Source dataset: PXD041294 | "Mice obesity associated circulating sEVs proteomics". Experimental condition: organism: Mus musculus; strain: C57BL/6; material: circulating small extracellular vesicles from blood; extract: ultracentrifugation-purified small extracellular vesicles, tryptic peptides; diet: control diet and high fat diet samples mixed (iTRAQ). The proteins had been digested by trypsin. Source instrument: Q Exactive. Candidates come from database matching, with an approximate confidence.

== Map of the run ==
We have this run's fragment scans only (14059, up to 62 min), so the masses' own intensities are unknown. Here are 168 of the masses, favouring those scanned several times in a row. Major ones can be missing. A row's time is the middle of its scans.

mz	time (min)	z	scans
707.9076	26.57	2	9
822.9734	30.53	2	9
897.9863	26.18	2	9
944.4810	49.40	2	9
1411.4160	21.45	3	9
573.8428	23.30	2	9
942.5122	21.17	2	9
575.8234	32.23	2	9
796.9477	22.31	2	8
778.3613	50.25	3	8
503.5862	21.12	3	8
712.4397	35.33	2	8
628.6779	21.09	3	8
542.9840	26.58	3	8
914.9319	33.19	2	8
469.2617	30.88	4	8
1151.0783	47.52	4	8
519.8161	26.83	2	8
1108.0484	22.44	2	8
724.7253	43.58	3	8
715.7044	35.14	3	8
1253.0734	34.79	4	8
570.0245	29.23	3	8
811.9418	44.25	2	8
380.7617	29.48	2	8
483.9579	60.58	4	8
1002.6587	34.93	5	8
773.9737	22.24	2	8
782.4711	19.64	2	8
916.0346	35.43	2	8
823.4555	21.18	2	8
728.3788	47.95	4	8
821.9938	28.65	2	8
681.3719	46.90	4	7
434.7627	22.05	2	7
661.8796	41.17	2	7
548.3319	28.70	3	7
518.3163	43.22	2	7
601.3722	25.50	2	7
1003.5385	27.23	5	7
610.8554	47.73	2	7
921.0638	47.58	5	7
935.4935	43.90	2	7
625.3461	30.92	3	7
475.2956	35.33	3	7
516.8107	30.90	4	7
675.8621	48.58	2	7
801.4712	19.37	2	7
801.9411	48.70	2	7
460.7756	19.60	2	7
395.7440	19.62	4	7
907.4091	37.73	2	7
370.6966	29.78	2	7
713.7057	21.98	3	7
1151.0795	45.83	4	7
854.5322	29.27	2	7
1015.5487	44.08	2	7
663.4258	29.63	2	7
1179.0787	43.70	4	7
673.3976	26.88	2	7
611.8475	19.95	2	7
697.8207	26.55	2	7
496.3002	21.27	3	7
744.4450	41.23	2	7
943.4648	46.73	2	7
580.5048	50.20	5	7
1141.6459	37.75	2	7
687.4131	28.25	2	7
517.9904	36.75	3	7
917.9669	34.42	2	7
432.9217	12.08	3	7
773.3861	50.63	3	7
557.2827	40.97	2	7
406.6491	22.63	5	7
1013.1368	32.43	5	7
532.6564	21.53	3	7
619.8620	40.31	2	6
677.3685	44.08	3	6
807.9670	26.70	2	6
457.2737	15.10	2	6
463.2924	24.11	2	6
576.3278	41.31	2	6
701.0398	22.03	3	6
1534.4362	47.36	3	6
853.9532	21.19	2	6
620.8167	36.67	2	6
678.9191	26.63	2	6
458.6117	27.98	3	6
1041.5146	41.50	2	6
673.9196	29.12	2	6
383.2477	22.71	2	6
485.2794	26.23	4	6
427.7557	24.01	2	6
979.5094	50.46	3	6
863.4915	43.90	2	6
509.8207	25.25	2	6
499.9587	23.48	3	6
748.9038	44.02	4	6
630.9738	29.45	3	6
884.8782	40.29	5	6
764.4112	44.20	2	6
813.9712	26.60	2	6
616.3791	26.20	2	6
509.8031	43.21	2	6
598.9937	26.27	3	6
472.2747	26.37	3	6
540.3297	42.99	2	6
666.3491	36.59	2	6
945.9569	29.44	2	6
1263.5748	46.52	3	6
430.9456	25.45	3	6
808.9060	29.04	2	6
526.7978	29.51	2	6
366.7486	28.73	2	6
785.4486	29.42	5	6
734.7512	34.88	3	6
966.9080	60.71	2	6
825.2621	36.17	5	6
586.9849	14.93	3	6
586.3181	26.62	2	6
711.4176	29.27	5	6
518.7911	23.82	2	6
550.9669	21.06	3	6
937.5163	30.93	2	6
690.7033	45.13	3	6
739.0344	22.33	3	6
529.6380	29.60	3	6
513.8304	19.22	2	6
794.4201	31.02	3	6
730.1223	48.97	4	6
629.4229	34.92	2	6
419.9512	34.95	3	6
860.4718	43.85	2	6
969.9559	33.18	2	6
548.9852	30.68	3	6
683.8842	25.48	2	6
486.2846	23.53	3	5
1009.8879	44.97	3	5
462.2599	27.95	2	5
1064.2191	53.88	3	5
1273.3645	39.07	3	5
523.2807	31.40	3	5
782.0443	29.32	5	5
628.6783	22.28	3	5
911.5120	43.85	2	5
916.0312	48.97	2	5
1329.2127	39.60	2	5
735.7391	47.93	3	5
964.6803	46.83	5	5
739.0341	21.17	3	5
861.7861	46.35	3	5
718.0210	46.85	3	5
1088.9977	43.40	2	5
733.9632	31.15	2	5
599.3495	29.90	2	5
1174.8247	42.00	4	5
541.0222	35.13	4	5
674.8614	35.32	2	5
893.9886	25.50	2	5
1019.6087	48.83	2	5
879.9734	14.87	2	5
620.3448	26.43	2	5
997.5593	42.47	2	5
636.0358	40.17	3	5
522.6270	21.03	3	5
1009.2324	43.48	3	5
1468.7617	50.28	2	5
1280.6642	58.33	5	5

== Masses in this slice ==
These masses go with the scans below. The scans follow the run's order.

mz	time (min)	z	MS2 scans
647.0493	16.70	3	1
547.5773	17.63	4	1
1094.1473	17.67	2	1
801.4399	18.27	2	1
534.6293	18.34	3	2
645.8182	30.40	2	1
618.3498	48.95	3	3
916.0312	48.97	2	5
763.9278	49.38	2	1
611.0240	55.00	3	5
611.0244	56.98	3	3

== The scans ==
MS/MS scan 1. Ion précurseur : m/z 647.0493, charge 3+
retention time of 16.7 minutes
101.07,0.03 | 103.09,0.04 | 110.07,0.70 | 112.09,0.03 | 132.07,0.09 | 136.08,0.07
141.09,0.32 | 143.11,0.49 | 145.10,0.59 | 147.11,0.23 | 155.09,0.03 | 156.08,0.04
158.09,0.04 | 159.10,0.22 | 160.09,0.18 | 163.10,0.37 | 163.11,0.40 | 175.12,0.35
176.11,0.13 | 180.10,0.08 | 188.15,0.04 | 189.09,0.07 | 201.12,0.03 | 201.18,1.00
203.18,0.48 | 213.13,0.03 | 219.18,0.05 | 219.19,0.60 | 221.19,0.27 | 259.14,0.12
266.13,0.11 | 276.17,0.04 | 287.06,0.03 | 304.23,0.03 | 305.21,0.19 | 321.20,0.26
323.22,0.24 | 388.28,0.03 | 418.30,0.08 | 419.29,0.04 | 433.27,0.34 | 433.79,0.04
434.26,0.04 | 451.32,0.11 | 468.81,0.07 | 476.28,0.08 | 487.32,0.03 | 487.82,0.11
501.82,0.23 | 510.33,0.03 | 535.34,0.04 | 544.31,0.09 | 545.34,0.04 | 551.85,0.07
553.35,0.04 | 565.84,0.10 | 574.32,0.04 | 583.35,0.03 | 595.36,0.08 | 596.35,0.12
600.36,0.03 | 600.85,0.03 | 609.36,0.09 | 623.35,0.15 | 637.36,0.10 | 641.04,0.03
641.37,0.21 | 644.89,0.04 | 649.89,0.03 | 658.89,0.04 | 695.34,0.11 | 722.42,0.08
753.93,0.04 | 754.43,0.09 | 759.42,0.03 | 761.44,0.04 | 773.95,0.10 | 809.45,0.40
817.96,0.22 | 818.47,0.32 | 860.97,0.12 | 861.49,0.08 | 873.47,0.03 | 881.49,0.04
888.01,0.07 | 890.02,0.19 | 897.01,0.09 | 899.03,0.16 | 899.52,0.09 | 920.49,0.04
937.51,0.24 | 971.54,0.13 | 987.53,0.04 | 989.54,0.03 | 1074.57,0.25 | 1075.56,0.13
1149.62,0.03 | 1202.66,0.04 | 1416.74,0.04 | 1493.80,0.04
Ion assignments: 101.07 [immonium Q], 110.07 [immonium H], 112.09 [immonium R-NH3], 158.09 [y1-NH3], 175.12 [y1], 259.14 [y2-NH3], 276.17 [y2], 305.21 [tag ion], 433.27 [b1], 476.28 [y4], 501.82 [b3²⁺], 565.84 [b4²⁺], 600.36 [b5-H2O²⁺], 600.85 [b5-NH3²⁺], 609.36 [b5²⁺], 623.35 [y5], 641.04 [parent-H2O³⁺], 641.37 [parent-NH3³⁺], 649.89 [b6-H2O²⁺], 658.89 [b6²⁺], 722.42 [y6], 753.93 [y10²⁺], 773.95 [b8-H2O²⁺], 809.45 [y7], 920.49 [y8-NH3], 937.51 [y8], 1074.57 [y9]
Call: (itraq8)-QK(itraq8)HQSVFTVTR
Confidence: 99%
Other possibilities: none

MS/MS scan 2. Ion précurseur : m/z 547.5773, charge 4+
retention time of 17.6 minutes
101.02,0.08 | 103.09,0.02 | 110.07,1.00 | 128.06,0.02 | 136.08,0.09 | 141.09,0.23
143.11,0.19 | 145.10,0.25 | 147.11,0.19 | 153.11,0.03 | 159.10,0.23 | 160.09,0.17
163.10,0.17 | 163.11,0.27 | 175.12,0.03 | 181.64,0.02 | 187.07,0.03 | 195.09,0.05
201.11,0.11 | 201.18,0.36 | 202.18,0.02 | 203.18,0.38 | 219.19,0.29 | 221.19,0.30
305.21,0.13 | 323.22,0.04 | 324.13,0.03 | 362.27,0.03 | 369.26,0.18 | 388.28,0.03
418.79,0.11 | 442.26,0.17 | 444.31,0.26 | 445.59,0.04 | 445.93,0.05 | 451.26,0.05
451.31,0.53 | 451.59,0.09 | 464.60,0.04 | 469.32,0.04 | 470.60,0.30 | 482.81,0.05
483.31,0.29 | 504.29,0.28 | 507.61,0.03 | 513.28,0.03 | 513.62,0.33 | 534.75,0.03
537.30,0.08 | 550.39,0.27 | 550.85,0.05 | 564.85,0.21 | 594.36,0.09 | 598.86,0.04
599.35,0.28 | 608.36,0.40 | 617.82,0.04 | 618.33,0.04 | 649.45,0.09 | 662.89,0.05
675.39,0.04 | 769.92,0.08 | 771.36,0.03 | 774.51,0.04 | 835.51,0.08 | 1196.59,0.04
Ion assignments: 110.07 [immonium H], 136.08 [immonium Y], 187.07 [internal GE], 195.09 [internal HG], 305.21 [tag ion], 369.26 [b1²⁺], 418.79 [b2²⁺], 451.31 [y1], 451.59 [b6³⁺], 470.60 [b7³⁺], 483.31 [b3²⁺], 513.62 [b8³⁺], 550.39 [y2], 564.85 [b4²⁺], 599.35 [b5-H2O²⁺], 608.36 [b5²⁺], 649.45 [y3], 769.92 [b8²⁺], 835.51 [y5]
Call: (itraq8)-K(itraq8)VEYSHGEVVK(itraq8)
Confidence: 99%
Other possibilities: none

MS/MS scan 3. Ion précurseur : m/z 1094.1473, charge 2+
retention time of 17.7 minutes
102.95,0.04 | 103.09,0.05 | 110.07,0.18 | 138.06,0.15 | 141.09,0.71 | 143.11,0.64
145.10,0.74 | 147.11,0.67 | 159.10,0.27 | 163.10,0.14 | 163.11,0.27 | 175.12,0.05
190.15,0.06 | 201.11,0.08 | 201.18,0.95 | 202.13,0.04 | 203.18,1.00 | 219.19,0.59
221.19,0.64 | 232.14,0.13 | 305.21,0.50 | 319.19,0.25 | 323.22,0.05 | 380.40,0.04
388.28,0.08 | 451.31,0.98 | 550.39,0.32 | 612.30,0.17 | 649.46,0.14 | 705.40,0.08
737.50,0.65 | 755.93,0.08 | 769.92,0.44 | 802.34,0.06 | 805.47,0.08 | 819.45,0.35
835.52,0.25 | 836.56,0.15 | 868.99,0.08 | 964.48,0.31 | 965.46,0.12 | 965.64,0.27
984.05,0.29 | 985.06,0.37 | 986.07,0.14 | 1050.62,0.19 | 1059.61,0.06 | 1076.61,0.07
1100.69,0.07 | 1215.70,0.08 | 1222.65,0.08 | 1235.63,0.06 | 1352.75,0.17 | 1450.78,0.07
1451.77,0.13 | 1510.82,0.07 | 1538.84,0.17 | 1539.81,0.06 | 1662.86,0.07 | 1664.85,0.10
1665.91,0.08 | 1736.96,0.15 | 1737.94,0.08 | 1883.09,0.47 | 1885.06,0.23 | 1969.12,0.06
The same neutral mass as scan 2, at another charge and at about the same time. Shared peaks include that scan's b8²⁺, y1, y2, y3 and y5.
Ion assignments: 110.07 [immonium H], 305.21 [tag ion], 451.31 [y1], 550.39 [y2], 649.46 [y3], 705.40 [b7²⁺], 737.50 [b1], 769.92 [b8²⁺], 819.45 [b9²⁺], 835.52 [y5], 868.99 [b10²⁺], 1059.61 [y7], 1215.70 [b5], 1222.65 [y8], 1450.78 [y10], 1538.84 [b8], 1736.96 [b10]
Call: (itraq8)-K(itraq8)VEYSHGEVVK(itraq8)
Confidence: 99%
Other possibilities: none

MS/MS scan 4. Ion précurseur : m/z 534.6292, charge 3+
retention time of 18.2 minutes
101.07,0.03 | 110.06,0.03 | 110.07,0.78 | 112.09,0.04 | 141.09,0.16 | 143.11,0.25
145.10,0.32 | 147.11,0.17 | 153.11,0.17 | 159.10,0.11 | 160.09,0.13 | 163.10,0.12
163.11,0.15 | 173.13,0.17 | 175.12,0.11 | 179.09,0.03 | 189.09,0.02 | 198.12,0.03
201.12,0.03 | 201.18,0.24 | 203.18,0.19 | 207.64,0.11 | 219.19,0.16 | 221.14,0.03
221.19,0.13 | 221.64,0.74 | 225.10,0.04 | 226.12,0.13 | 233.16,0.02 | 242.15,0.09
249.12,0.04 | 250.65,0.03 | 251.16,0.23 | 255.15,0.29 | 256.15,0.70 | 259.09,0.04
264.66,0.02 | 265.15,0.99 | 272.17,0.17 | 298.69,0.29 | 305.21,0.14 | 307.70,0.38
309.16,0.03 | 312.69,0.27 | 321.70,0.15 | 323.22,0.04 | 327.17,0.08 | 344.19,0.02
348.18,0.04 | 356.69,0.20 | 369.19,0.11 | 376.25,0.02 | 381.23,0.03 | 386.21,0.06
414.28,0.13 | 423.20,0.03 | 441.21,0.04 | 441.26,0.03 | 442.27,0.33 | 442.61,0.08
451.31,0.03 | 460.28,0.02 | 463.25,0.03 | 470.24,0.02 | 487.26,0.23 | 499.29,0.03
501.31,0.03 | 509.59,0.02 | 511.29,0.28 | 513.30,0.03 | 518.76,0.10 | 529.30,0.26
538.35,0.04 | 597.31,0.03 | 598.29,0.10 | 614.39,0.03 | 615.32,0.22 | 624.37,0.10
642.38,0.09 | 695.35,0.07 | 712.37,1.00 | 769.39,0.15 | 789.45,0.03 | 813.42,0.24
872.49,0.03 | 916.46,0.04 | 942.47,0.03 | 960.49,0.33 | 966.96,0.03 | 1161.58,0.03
Ion assignments: 101.07 [immonium Q], 110.07 [immonium H], 112.09 [immonium R-NH3], 173.13 [internal SI-CO], 175.12 [y1], 198.12 [internal PQ-CO], 201.12 [internal SI], 221.64 [b1²⁺], 226.12 [internal PQ], 249.12 [internal FT], 255.15 [y2-NH3], 256.15 [b2-H2O²⁺], 265.15 [b2²⁺], 272.17 [y2], 305.21 [tag ion], 309.16 [internal TPQ-H2O], 312.69 [b3-H2O²⁺], 321.70 [b3²⁺], 327.17 [internal TPQ], 348.18 [y6-NH3²⁺], 356.69 [y6²⁺], 369.19 [y3-NH3], 386.21 [y3], 414.28 [a1], 441.21 [internal PQTN], 442.27 [b1], 470.24 [y4-NH3], 487.26 [y4], 501.31 [a2], 511.29 [b2-H2O], 529.30 [b2], 597.31 [y5-H2O], 598.29 [y5-NH3], 614.39 [a3], 615.32 [y5], 624.37 [b3-H2O], 642.38 [b3], 695.35 [y6-NH3], 712.37 [y6], 789.45 [b4], 813.42 [y7], 872.49 [b5-H2O], 942.47 [y8-H2O], 960.49 [y8]
Call: (itraq8)-HSIFTPQTNPR
Confidence: 99%
Other possibilities: none

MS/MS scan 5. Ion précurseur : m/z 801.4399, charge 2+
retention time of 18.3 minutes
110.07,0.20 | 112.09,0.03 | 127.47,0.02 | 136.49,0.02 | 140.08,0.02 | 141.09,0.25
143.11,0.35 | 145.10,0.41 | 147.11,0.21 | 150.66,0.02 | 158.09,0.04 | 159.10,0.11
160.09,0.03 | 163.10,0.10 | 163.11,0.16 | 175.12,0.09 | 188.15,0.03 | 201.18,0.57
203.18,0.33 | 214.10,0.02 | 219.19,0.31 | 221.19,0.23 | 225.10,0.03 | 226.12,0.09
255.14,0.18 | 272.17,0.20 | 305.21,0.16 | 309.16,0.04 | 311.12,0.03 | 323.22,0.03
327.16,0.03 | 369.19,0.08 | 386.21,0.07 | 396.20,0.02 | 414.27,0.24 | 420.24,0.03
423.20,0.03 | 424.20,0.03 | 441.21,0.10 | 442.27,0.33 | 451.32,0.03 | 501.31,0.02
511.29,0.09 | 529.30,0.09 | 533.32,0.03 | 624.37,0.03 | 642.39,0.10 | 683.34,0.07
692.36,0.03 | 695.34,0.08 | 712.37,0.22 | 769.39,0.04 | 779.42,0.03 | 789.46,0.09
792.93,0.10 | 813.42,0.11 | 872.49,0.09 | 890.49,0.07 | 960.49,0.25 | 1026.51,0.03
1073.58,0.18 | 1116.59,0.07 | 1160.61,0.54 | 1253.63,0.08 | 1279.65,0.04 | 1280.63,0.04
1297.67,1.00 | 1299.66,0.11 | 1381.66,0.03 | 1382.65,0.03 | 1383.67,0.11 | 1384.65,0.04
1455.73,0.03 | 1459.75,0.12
The same neutral mass as scan 4, at another charge and at about the same time. Shared peaks include that scan's b3, b4, y1, y2, y3, y6, y7 and y8.
Ion assignments: 110.07 [immonium H], 112.09 [immonium R-NH3], 158.09 [y1-NH3], 175.12 [y1], 255.14 [y2-NH3], 272.17 [y2], 305.21 [tag ion], 309.16 [internal TPQ-H2O], 327.16 [internal TPQ], 369.19 [y3-NH3], 386.21 [y3], 414.27 [a1], 441.21 [internal PQTN], 442.27 [b1], 501.31 [a2], 511.29 [b2-H2O], 529.30 [b2], 624.37 [b3-H2O], 642.39 [b3], 695.34 [y6-NH3], 712.37 [y6], 789.46 [b4], 792.93 [parent-NH3²⁺], 813.42 [y7], 872.49 [b5-H2O], 960.49 [y8], 1073.58 [y9], 1160.61 [y10]
Call: (itraq8)-HSIFTPQTNPR
Confidence: 99%
Other possibilities: none

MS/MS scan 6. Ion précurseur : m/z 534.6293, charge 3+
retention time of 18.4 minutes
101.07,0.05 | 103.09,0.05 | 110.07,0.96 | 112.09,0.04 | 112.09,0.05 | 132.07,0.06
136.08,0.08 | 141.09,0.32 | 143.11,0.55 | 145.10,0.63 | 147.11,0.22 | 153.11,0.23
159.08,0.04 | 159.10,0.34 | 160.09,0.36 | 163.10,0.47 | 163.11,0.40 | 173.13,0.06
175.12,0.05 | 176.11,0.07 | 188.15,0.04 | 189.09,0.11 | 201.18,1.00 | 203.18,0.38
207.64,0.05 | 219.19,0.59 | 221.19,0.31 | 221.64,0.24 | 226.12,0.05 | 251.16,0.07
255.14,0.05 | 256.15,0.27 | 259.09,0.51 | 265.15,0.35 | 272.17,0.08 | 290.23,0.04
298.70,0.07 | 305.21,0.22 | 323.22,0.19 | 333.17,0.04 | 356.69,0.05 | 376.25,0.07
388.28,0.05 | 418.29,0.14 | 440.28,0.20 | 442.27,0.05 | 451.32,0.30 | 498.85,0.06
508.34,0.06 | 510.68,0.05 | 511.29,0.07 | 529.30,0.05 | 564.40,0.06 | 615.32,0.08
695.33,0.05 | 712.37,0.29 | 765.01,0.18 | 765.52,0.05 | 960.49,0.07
Same precursor as scan 4 and at about the same time. The peaks in common include scan 4's b2, b2²⁺, y1, y2, y5, y6, y6²⁺ and y8.
Ion assignments: 101.07 [immonium Q], 110.07 [immonium H], 112.09 [immonium R-NH3], 175.12 [y1], 221.64 [b1²⁺], 255.14 [y2-NH3], 256.15 [b2-H2O²⁺], 265.15 [b2²⁺], 272.17 [y2], 305.21 [tag ion], 356.69 [y6²⁺], 442.27 [b1], 511.29 [b2-H2O], 529.30 [b2], 615.32 [y5], 712.37 [y6], 960.49 [y8]
Call: (itraq8)-HSIFTPQTNPR
Confidence: 99%
Other possibilities: none

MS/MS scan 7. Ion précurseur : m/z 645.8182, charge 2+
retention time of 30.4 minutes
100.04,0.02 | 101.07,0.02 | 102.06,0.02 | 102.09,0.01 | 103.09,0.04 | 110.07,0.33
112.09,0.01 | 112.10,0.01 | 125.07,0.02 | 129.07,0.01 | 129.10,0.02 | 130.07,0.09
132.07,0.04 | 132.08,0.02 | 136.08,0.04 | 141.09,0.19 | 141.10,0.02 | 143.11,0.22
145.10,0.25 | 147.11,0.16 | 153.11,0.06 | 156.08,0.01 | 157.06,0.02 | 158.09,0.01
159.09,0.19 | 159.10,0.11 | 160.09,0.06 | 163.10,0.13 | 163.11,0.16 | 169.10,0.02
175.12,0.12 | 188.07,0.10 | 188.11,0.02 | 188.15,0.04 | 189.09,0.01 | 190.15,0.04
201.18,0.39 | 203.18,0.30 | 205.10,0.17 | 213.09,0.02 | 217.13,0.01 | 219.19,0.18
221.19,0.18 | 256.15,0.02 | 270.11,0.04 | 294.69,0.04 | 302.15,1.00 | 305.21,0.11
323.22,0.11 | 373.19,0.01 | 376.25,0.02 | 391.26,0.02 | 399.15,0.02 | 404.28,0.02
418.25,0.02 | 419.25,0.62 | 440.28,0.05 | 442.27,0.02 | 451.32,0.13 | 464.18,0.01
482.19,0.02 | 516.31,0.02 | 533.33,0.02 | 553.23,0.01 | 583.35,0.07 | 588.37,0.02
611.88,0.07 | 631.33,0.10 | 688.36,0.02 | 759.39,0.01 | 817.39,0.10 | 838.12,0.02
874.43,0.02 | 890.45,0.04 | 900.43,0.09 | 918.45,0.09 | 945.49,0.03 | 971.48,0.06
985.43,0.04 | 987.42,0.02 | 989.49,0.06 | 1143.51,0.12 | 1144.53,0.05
Ion assignments: 102.06 [immonium E], 159.09 [immonium W], 205.10 [y1], 270.11 [internal PDG], 302.15 [y2], 373.19 [y3], 391.26 [a1], 399.15 [internal PDGE], 419.25 [b1], 516.31 [b2], 631.33 [b3], 688.36 [b4], 817.39 [b5], 890.45 [a6], 900.43 [b6-H2O], 918.45 [b6], 971.48 [b7-H2O], 989.49 [b7]
Call: (itraq8)-NPDGETAPW
Confidence: 99%
Other possibilities: none

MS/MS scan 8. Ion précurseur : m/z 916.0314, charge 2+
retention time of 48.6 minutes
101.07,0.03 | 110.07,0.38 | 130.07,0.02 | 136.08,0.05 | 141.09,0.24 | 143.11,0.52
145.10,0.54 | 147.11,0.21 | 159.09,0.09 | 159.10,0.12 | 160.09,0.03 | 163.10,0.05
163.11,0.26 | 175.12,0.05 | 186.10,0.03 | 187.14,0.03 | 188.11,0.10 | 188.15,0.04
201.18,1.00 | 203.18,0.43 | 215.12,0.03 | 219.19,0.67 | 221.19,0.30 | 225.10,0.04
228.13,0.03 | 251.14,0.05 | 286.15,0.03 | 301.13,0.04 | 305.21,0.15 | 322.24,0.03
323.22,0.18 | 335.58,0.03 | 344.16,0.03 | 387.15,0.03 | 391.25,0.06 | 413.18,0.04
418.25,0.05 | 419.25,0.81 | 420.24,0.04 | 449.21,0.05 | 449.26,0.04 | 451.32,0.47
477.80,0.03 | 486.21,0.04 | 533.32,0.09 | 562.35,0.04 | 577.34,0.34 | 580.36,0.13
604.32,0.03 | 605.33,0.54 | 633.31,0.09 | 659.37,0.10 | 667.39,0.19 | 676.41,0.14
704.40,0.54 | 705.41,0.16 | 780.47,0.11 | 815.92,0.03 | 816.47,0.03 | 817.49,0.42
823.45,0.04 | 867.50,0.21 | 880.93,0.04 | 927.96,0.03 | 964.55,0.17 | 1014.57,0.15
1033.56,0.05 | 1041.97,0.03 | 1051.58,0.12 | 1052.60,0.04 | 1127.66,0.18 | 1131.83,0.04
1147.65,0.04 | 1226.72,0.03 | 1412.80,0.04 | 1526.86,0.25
Ion assignments: 159.09 [immonium W], 286.15 [internal WV], 305.21 [tag ion], 391.25 [a1], 419.25 [b1], 451.32 [y1], 562.35 [y2-H2O], 577.34 [a2], 580.36 [y2], 605.33 [b2], 667.39 [y3], 676.41 [a3], 704.40 [b3], 780.47 [y4], 817.49 [b4], 867.50 [y5], 964.55 [b5], 1014.57 [y6], 1033.56 [b6-H2O], 1051.58 [b6], 1127.66 [y7], 1147.65 [b7-NH3], 1226.72 [y8], 1412.80 [y9]
Call: (itraq8)-NWVLFSLSEK(itraq8)
Confidence: 99%
Other possibilities: none

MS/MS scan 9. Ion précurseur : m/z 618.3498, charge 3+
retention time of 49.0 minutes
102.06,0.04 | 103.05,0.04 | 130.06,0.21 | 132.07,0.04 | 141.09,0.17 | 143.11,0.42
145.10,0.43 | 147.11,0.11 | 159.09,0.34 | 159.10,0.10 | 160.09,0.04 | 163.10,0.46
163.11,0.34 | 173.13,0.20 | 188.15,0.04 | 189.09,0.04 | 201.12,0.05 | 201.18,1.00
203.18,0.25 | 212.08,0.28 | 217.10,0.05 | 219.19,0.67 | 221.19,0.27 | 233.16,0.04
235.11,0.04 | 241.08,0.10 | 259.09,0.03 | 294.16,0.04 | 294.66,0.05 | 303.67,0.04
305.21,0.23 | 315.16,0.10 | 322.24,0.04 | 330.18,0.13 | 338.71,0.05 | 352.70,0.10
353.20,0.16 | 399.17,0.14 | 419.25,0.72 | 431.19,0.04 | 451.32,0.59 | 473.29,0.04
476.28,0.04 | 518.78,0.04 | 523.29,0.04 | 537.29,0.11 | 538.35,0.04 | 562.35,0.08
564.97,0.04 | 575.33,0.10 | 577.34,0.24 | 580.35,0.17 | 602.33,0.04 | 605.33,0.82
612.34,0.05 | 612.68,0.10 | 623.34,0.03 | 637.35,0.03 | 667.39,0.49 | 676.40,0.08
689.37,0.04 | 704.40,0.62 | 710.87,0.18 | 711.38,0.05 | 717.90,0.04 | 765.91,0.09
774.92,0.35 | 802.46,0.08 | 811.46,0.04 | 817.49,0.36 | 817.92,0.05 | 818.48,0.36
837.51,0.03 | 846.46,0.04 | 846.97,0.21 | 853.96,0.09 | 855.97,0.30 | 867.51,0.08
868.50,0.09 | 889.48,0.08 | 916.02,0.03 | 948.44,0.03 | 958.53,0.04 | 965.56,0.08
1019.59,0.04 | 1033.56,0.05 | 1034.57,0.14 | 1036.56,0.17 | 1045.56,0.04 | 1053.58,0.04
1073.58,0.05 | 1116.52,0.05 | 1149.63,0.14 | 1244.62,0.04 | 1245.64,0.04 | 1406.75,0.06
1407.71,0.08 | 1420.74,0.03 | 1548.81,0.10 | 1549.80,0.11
Against scan 8, the neutral mass is about 21.98 Da heavier. Shared peaks include that scan's b1, b2, b3, b4 and y1. Shifted by that mass: that scan's y2 to 602.33, y3 to 689.37, y4 to 802.46, y5 to 889.48, y6 to 1036.56.
Ion assignments: 159.09 [immonium W], 305.21 [tag ion], 419.25 [b1], 451.32 [y1], 518.78 [y6²⁺], 577.34 [a2], 602.33 [y2], 605.33 [b2], 612.34 [parent-H2O³⁺], 612.68 [parent-NH3³⁺], 676.40 [a3], 689.37 [y3], 704.40 [b3], 717.90 [y9²⁺], 802.46 [y4], 817.49 [b4], 818.48 [b4 iso1], 889.48 [y5], 1033.56 [b6-H2O], 1034.57 [b6-NH3], 1036.56 [y6], 1149.63 [y7]
Call: (itraq8)-NWVLFSLSEK(itraq8) with a sodium ion in place of a proton (+21.982 Da) (unlocalised)
Confidence: 90%
Other possibilities: none

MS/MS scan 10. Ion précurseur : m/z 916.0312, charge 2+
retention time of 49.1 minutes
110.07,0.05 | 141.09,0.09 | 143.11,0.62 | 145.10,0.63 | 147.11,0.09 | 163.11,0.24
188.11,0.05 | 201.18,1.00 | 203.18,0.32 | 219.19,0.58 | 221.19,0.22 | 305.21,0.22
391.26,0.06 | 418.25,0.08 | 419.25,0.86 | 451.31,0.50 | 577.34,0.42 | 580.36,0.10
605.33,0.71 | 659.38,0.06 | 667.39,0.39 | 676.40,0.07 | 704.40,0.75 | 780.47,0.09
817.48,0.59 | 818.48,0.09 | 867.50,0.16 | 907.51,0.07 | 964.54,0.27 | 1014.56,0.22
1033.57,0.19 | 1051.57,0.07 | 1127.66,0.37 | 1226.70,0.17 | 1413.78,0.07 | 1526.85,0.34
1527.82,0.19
Same precursor as scan 8. Shared peaks include that scan's y1, y2, y3, y4, y5, y6, y7 and y8.
Ion assignments: 305.21 [tag ion], 391.26 [a1], 419.25 [b1], 451.31 [y1], 577.34 [a2], 580.36 [y2], 605.33 [b2], 667.39 [y3], 676.40 [a3], 704.40 [b3], 780.47 [y4], 817.48 [b4], 867.50 [y5], 907.51 [parent-NH3²⁺], 964.54 [b5], 1014.56 [y6], 1033.57 [b6-H2O], 1051.57 [b6], 1127.66 [y7], 1226.70 [y8]
Call: (itraq8)-NWVLFSLSEK(itraq8)
Confidence: 99%
Other possibilities: none

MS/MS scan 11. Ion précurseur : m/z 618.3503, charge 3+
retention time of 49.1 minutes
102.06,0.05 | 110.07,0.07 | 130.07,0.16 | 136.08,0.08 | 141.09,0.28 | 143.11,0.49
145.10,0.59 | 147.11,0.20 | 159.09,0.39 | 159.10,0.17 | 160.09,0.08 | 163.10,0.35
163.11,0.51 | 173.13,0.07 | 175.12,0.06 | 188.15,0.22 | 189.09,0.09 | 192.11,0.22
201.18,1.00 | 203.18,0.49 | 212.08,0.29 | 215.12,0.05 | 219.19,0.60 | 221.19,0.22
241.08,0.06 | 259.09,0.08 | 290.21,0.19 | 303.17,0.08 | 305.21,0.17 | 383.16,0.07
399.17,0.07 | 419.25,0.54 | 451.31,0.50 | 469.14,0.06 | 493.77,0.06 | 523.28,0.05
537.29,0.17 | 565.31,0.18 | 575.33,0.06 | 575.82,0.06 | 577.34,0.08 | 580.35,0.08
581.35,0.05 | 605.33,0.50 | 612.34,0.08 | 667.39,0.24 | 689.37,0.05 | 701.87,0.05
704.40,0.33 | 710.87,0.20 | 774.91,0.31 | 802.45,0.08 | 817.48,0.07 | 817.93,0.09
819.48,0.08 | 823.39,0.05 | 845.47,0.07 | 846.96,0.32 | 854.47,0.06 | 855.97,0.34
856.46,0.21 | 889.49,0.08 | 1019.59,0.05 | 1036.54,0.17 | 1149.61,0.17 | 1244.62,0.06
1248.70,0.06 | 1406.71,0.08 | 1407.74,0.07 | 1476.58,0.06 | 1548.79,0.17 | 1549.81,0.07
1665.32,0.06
Same precursor as scan 9 and at about the same time. Recurring here: that scan's b3, b4, y1, y3, y4, y5, y6 and y7.
Ion assignments: 159.09 [immonium W], 305.21 [tag ion], 419.25 [b1], 451.31 [y1], 577.34 [a2], 605.33 [b2], 612.34 [parent-H2O³⁺], 689.37 [y3], 704.40 [b3], 802.45 [y4], 817.48 [b4], 889.49 [y5], 1036.54 [y6], 1149.61 [y7], 1248.70 [y8]
Call: (itraq8)-NWVLFSLSEK(itraq8) + a sodium ion in place of a proton (+21.982 Da) (site open)
Confidence: 90%
Other possibilities: none

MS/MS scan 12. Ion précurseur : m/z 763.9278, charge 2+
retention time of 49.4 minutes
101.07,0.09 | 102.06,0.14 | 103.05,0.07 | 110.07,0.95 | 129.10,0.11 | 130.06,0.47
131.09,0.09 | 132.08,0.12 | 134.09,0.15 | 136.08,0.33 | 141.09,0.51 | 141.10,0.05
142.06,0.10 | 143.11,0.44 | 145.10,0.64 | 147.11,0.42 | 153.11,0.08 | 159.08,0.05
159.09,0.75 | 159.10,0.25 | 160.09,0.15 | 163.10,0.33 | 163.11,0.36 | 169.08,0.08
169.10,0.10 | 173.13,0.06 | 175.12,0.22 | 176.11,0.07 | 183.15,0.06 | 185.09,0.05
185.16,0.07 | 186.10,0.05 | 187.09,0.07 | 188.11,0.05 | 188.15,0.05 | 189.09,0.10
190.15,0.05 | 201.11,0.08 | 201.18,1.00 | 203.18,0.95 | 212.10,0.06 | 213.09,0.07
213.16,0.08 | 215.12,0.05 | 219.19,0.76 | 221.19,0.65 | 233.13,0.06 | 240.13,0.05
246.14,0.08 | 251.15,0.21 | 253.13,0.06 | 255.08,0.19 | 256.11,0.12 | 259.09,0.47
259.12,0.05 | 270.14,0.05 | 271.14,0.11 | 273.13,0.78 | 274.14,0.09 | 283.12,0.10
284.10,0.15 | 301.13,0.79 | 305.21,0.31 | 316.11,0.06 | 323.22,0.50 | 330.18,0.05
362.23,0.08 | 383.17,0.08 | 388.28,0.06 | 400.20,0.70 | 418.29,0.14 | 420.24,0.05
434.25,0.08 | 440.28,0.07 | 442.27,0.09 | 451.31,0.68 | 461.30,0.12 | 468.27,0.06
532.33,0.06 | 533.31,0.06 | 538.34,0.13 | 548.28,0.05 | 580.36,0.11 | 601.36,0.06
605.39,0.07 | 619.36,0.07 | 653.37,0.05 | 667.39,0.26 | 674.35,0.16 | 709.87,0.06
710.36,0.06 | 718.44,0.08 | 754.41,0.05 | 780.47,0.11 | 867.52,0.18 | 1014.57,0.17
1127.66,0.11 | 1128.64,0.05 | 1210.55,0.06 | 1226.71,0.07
Relative to scan 10, the neutral mass is about 304.21 Da lighter. Recurring here: scan 10's y1, y2, y3, y4, y6 and y7. Shifted by that mass: scan 10's b2 to 301.13, b3 to 400.20.
Ion assignments: 102.06 [immonium E], 159.09 [immonium W], 273.13 [a2], 283.12 [b2-H2O], 284.10 [b2-NH3], 301.13 [b2], 305.21 [tag ion], 383.17 [b3-NH3], 400.20 [b3], 434.25 [y5²⁺], 451.31 [y1], 580.36 [y2], 667.39 [y3], 780.47 [y4], 1014.57 [y6], 1127.66 [y7]
Call: NWVLFSLSEK(itraq8)
Confidence: 99%
Other possibilities: none

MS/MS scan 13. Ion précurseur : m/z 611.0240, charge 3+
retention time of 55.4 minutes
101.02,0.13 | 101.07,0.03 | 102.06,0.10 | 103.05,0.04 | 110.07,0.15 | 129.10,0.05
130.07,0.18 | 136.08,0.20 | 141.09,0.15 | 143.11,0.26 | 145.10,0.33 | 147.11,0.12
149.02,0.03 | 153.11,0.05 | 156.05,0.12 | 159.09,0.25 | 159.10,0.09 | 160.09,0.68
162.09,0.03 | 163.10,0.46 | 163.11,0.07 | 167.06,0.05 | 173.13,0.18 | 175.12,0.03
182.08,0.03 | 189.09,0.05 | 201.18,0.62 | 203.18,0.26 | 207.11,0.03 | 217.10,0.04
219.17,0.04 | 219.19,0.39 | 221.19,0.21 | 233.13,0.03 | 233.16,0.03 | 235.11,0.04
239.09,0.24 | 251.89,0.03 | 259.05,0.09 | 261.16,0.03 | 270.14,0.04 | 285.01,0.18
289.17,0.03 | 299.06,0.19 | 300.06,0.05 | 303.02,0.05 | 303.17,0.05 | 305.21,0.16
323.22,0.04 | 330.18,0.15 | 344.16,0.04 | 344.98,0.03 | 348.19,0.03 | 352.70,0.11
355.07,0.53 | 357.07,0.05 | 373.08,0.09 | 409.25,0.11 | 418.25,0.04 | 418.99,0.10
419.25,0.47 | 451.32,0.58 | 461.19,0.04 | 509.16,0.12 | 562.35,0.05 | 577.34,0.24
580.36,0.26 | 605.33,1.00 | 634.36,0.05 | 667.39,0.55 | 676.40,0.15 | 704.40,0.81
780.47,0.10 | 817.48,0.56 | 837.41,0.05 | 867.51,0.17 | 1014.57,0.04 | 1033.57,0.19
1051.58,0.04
The same neutral mass as scan 8, in a different charge state, but 7 min later. Recurring here: that scan's b4, b6, y1, y2, y3, y4, y5 and y6.
Ion assignments: 102.06 [immonium E], 159.09 [immonium W], 207.11 [internal FS-CO], 217.10 [internal FS-H2O], 233.16 [internal LF-CO], 235.11 [internal FS], 261.16 [internal LF], 305.21 [tag ion], 330.18 [internal LFS-H2O], 348.19 [internal LFS], 419.25 [b1], 451.32 [y1], 562.35 [y2-H2O], 577.34 [a2], 580.36 [y2], 605.33 [b2], 667.39 [y3], 676.40 [a3], 704.40 [b3], 780.47 [y4], 817.48 [b4], 867.51 [y5], 1014.57 [y6], 1033.57 [b6-H2O], 1051.58 [b6]
Call: (itraq8)-NWVLFSLSEK(itraq8)
Confidence: 99%
Other possibilities: none

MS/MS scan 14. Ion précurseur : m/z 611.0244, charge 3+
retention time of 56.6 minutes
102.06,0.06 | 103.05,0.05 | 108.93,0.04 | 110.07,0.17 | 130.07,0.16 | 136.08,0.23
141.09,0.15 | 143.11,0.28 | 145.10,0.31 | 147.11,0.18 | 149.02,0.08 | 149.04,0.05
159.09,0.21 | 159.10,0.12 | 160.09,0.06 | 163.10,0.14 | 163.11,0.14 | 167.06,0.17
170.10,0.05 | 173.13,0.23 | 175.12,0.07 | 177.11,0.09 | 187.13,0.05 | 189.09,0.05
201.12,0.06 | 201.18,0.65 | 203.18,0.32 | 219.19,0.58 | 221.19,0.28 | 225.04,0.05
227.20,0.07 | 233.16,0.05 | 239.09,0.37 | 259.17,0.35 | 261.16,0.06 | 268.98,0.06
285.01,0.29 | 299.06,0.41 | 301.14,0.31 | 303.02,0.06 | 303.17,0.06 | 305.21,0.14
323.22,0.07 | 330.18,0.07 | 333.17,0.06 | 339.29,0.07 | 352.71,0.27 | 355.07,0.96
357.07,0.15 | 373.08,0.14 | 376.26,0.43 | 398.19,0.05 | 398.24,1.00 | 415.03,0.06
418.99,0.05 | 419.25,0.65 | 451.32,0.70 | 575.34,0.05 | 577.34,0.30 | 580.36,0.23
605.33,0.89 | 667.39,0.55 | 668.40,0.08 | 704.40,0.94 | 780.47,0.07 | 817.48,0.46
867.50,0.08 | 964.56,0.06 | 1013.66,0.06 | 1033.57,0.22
Same precursor as scan 13. The peaks in common include that scan's b2, b3, b4, y1, y2, y3, y4 and y5.
Ion assignments: 102.06 [immonium E], 159.09 [immonium W], 305.21 [tag ion], 419.25 [b1], 451.32 [y1], 577.34 [a2], 580.36 [y2], 605.33 [b2], 667.39 [y3], 704.40 [b3], 780.47 [y4], 817.48 [b4], 867.50 [y5], 964.56 [b5], 1033.57 [b6-H2O]
Call: (itraq8)-NWVLFSLSEK(itraq8)
Confidence: 99%
Other possibilities: none

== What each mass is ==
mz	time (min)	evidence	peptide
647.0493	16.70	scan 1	(itraq8)-QK(itraq8)HQSVFTVTR
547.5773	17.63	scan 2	(itraq8)-K(itraq8)VEYSHGEVVK(itraq8)
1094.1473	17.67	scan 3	(itraq8)-K(itraq8)VEYSHGEVVK(itraq8)
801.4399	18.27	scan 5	(itraq8)-HSIFTPQTNPR
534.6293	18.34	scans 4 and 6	(itraq8)-HSIFTPQTNPR
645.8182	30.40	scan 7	(itraq8)-NPDGETAPW
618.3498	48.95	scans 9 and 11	(itraq8)-NWVLFSLSEK(itraq8) with a sodium ion in place of a proton (+21.982 Da) (unlocalised)
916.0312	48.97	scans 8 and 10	(itraq8)-NWVLFSLSEK(itraq8)
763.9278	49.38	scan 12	NWVLFSLSEK(itraq8)
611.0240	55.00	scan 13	(itraq8)-NWVLFSLSEK(itraq8)
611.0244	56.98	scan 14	(itraq8)-NWVLFSLSEK(itraq8)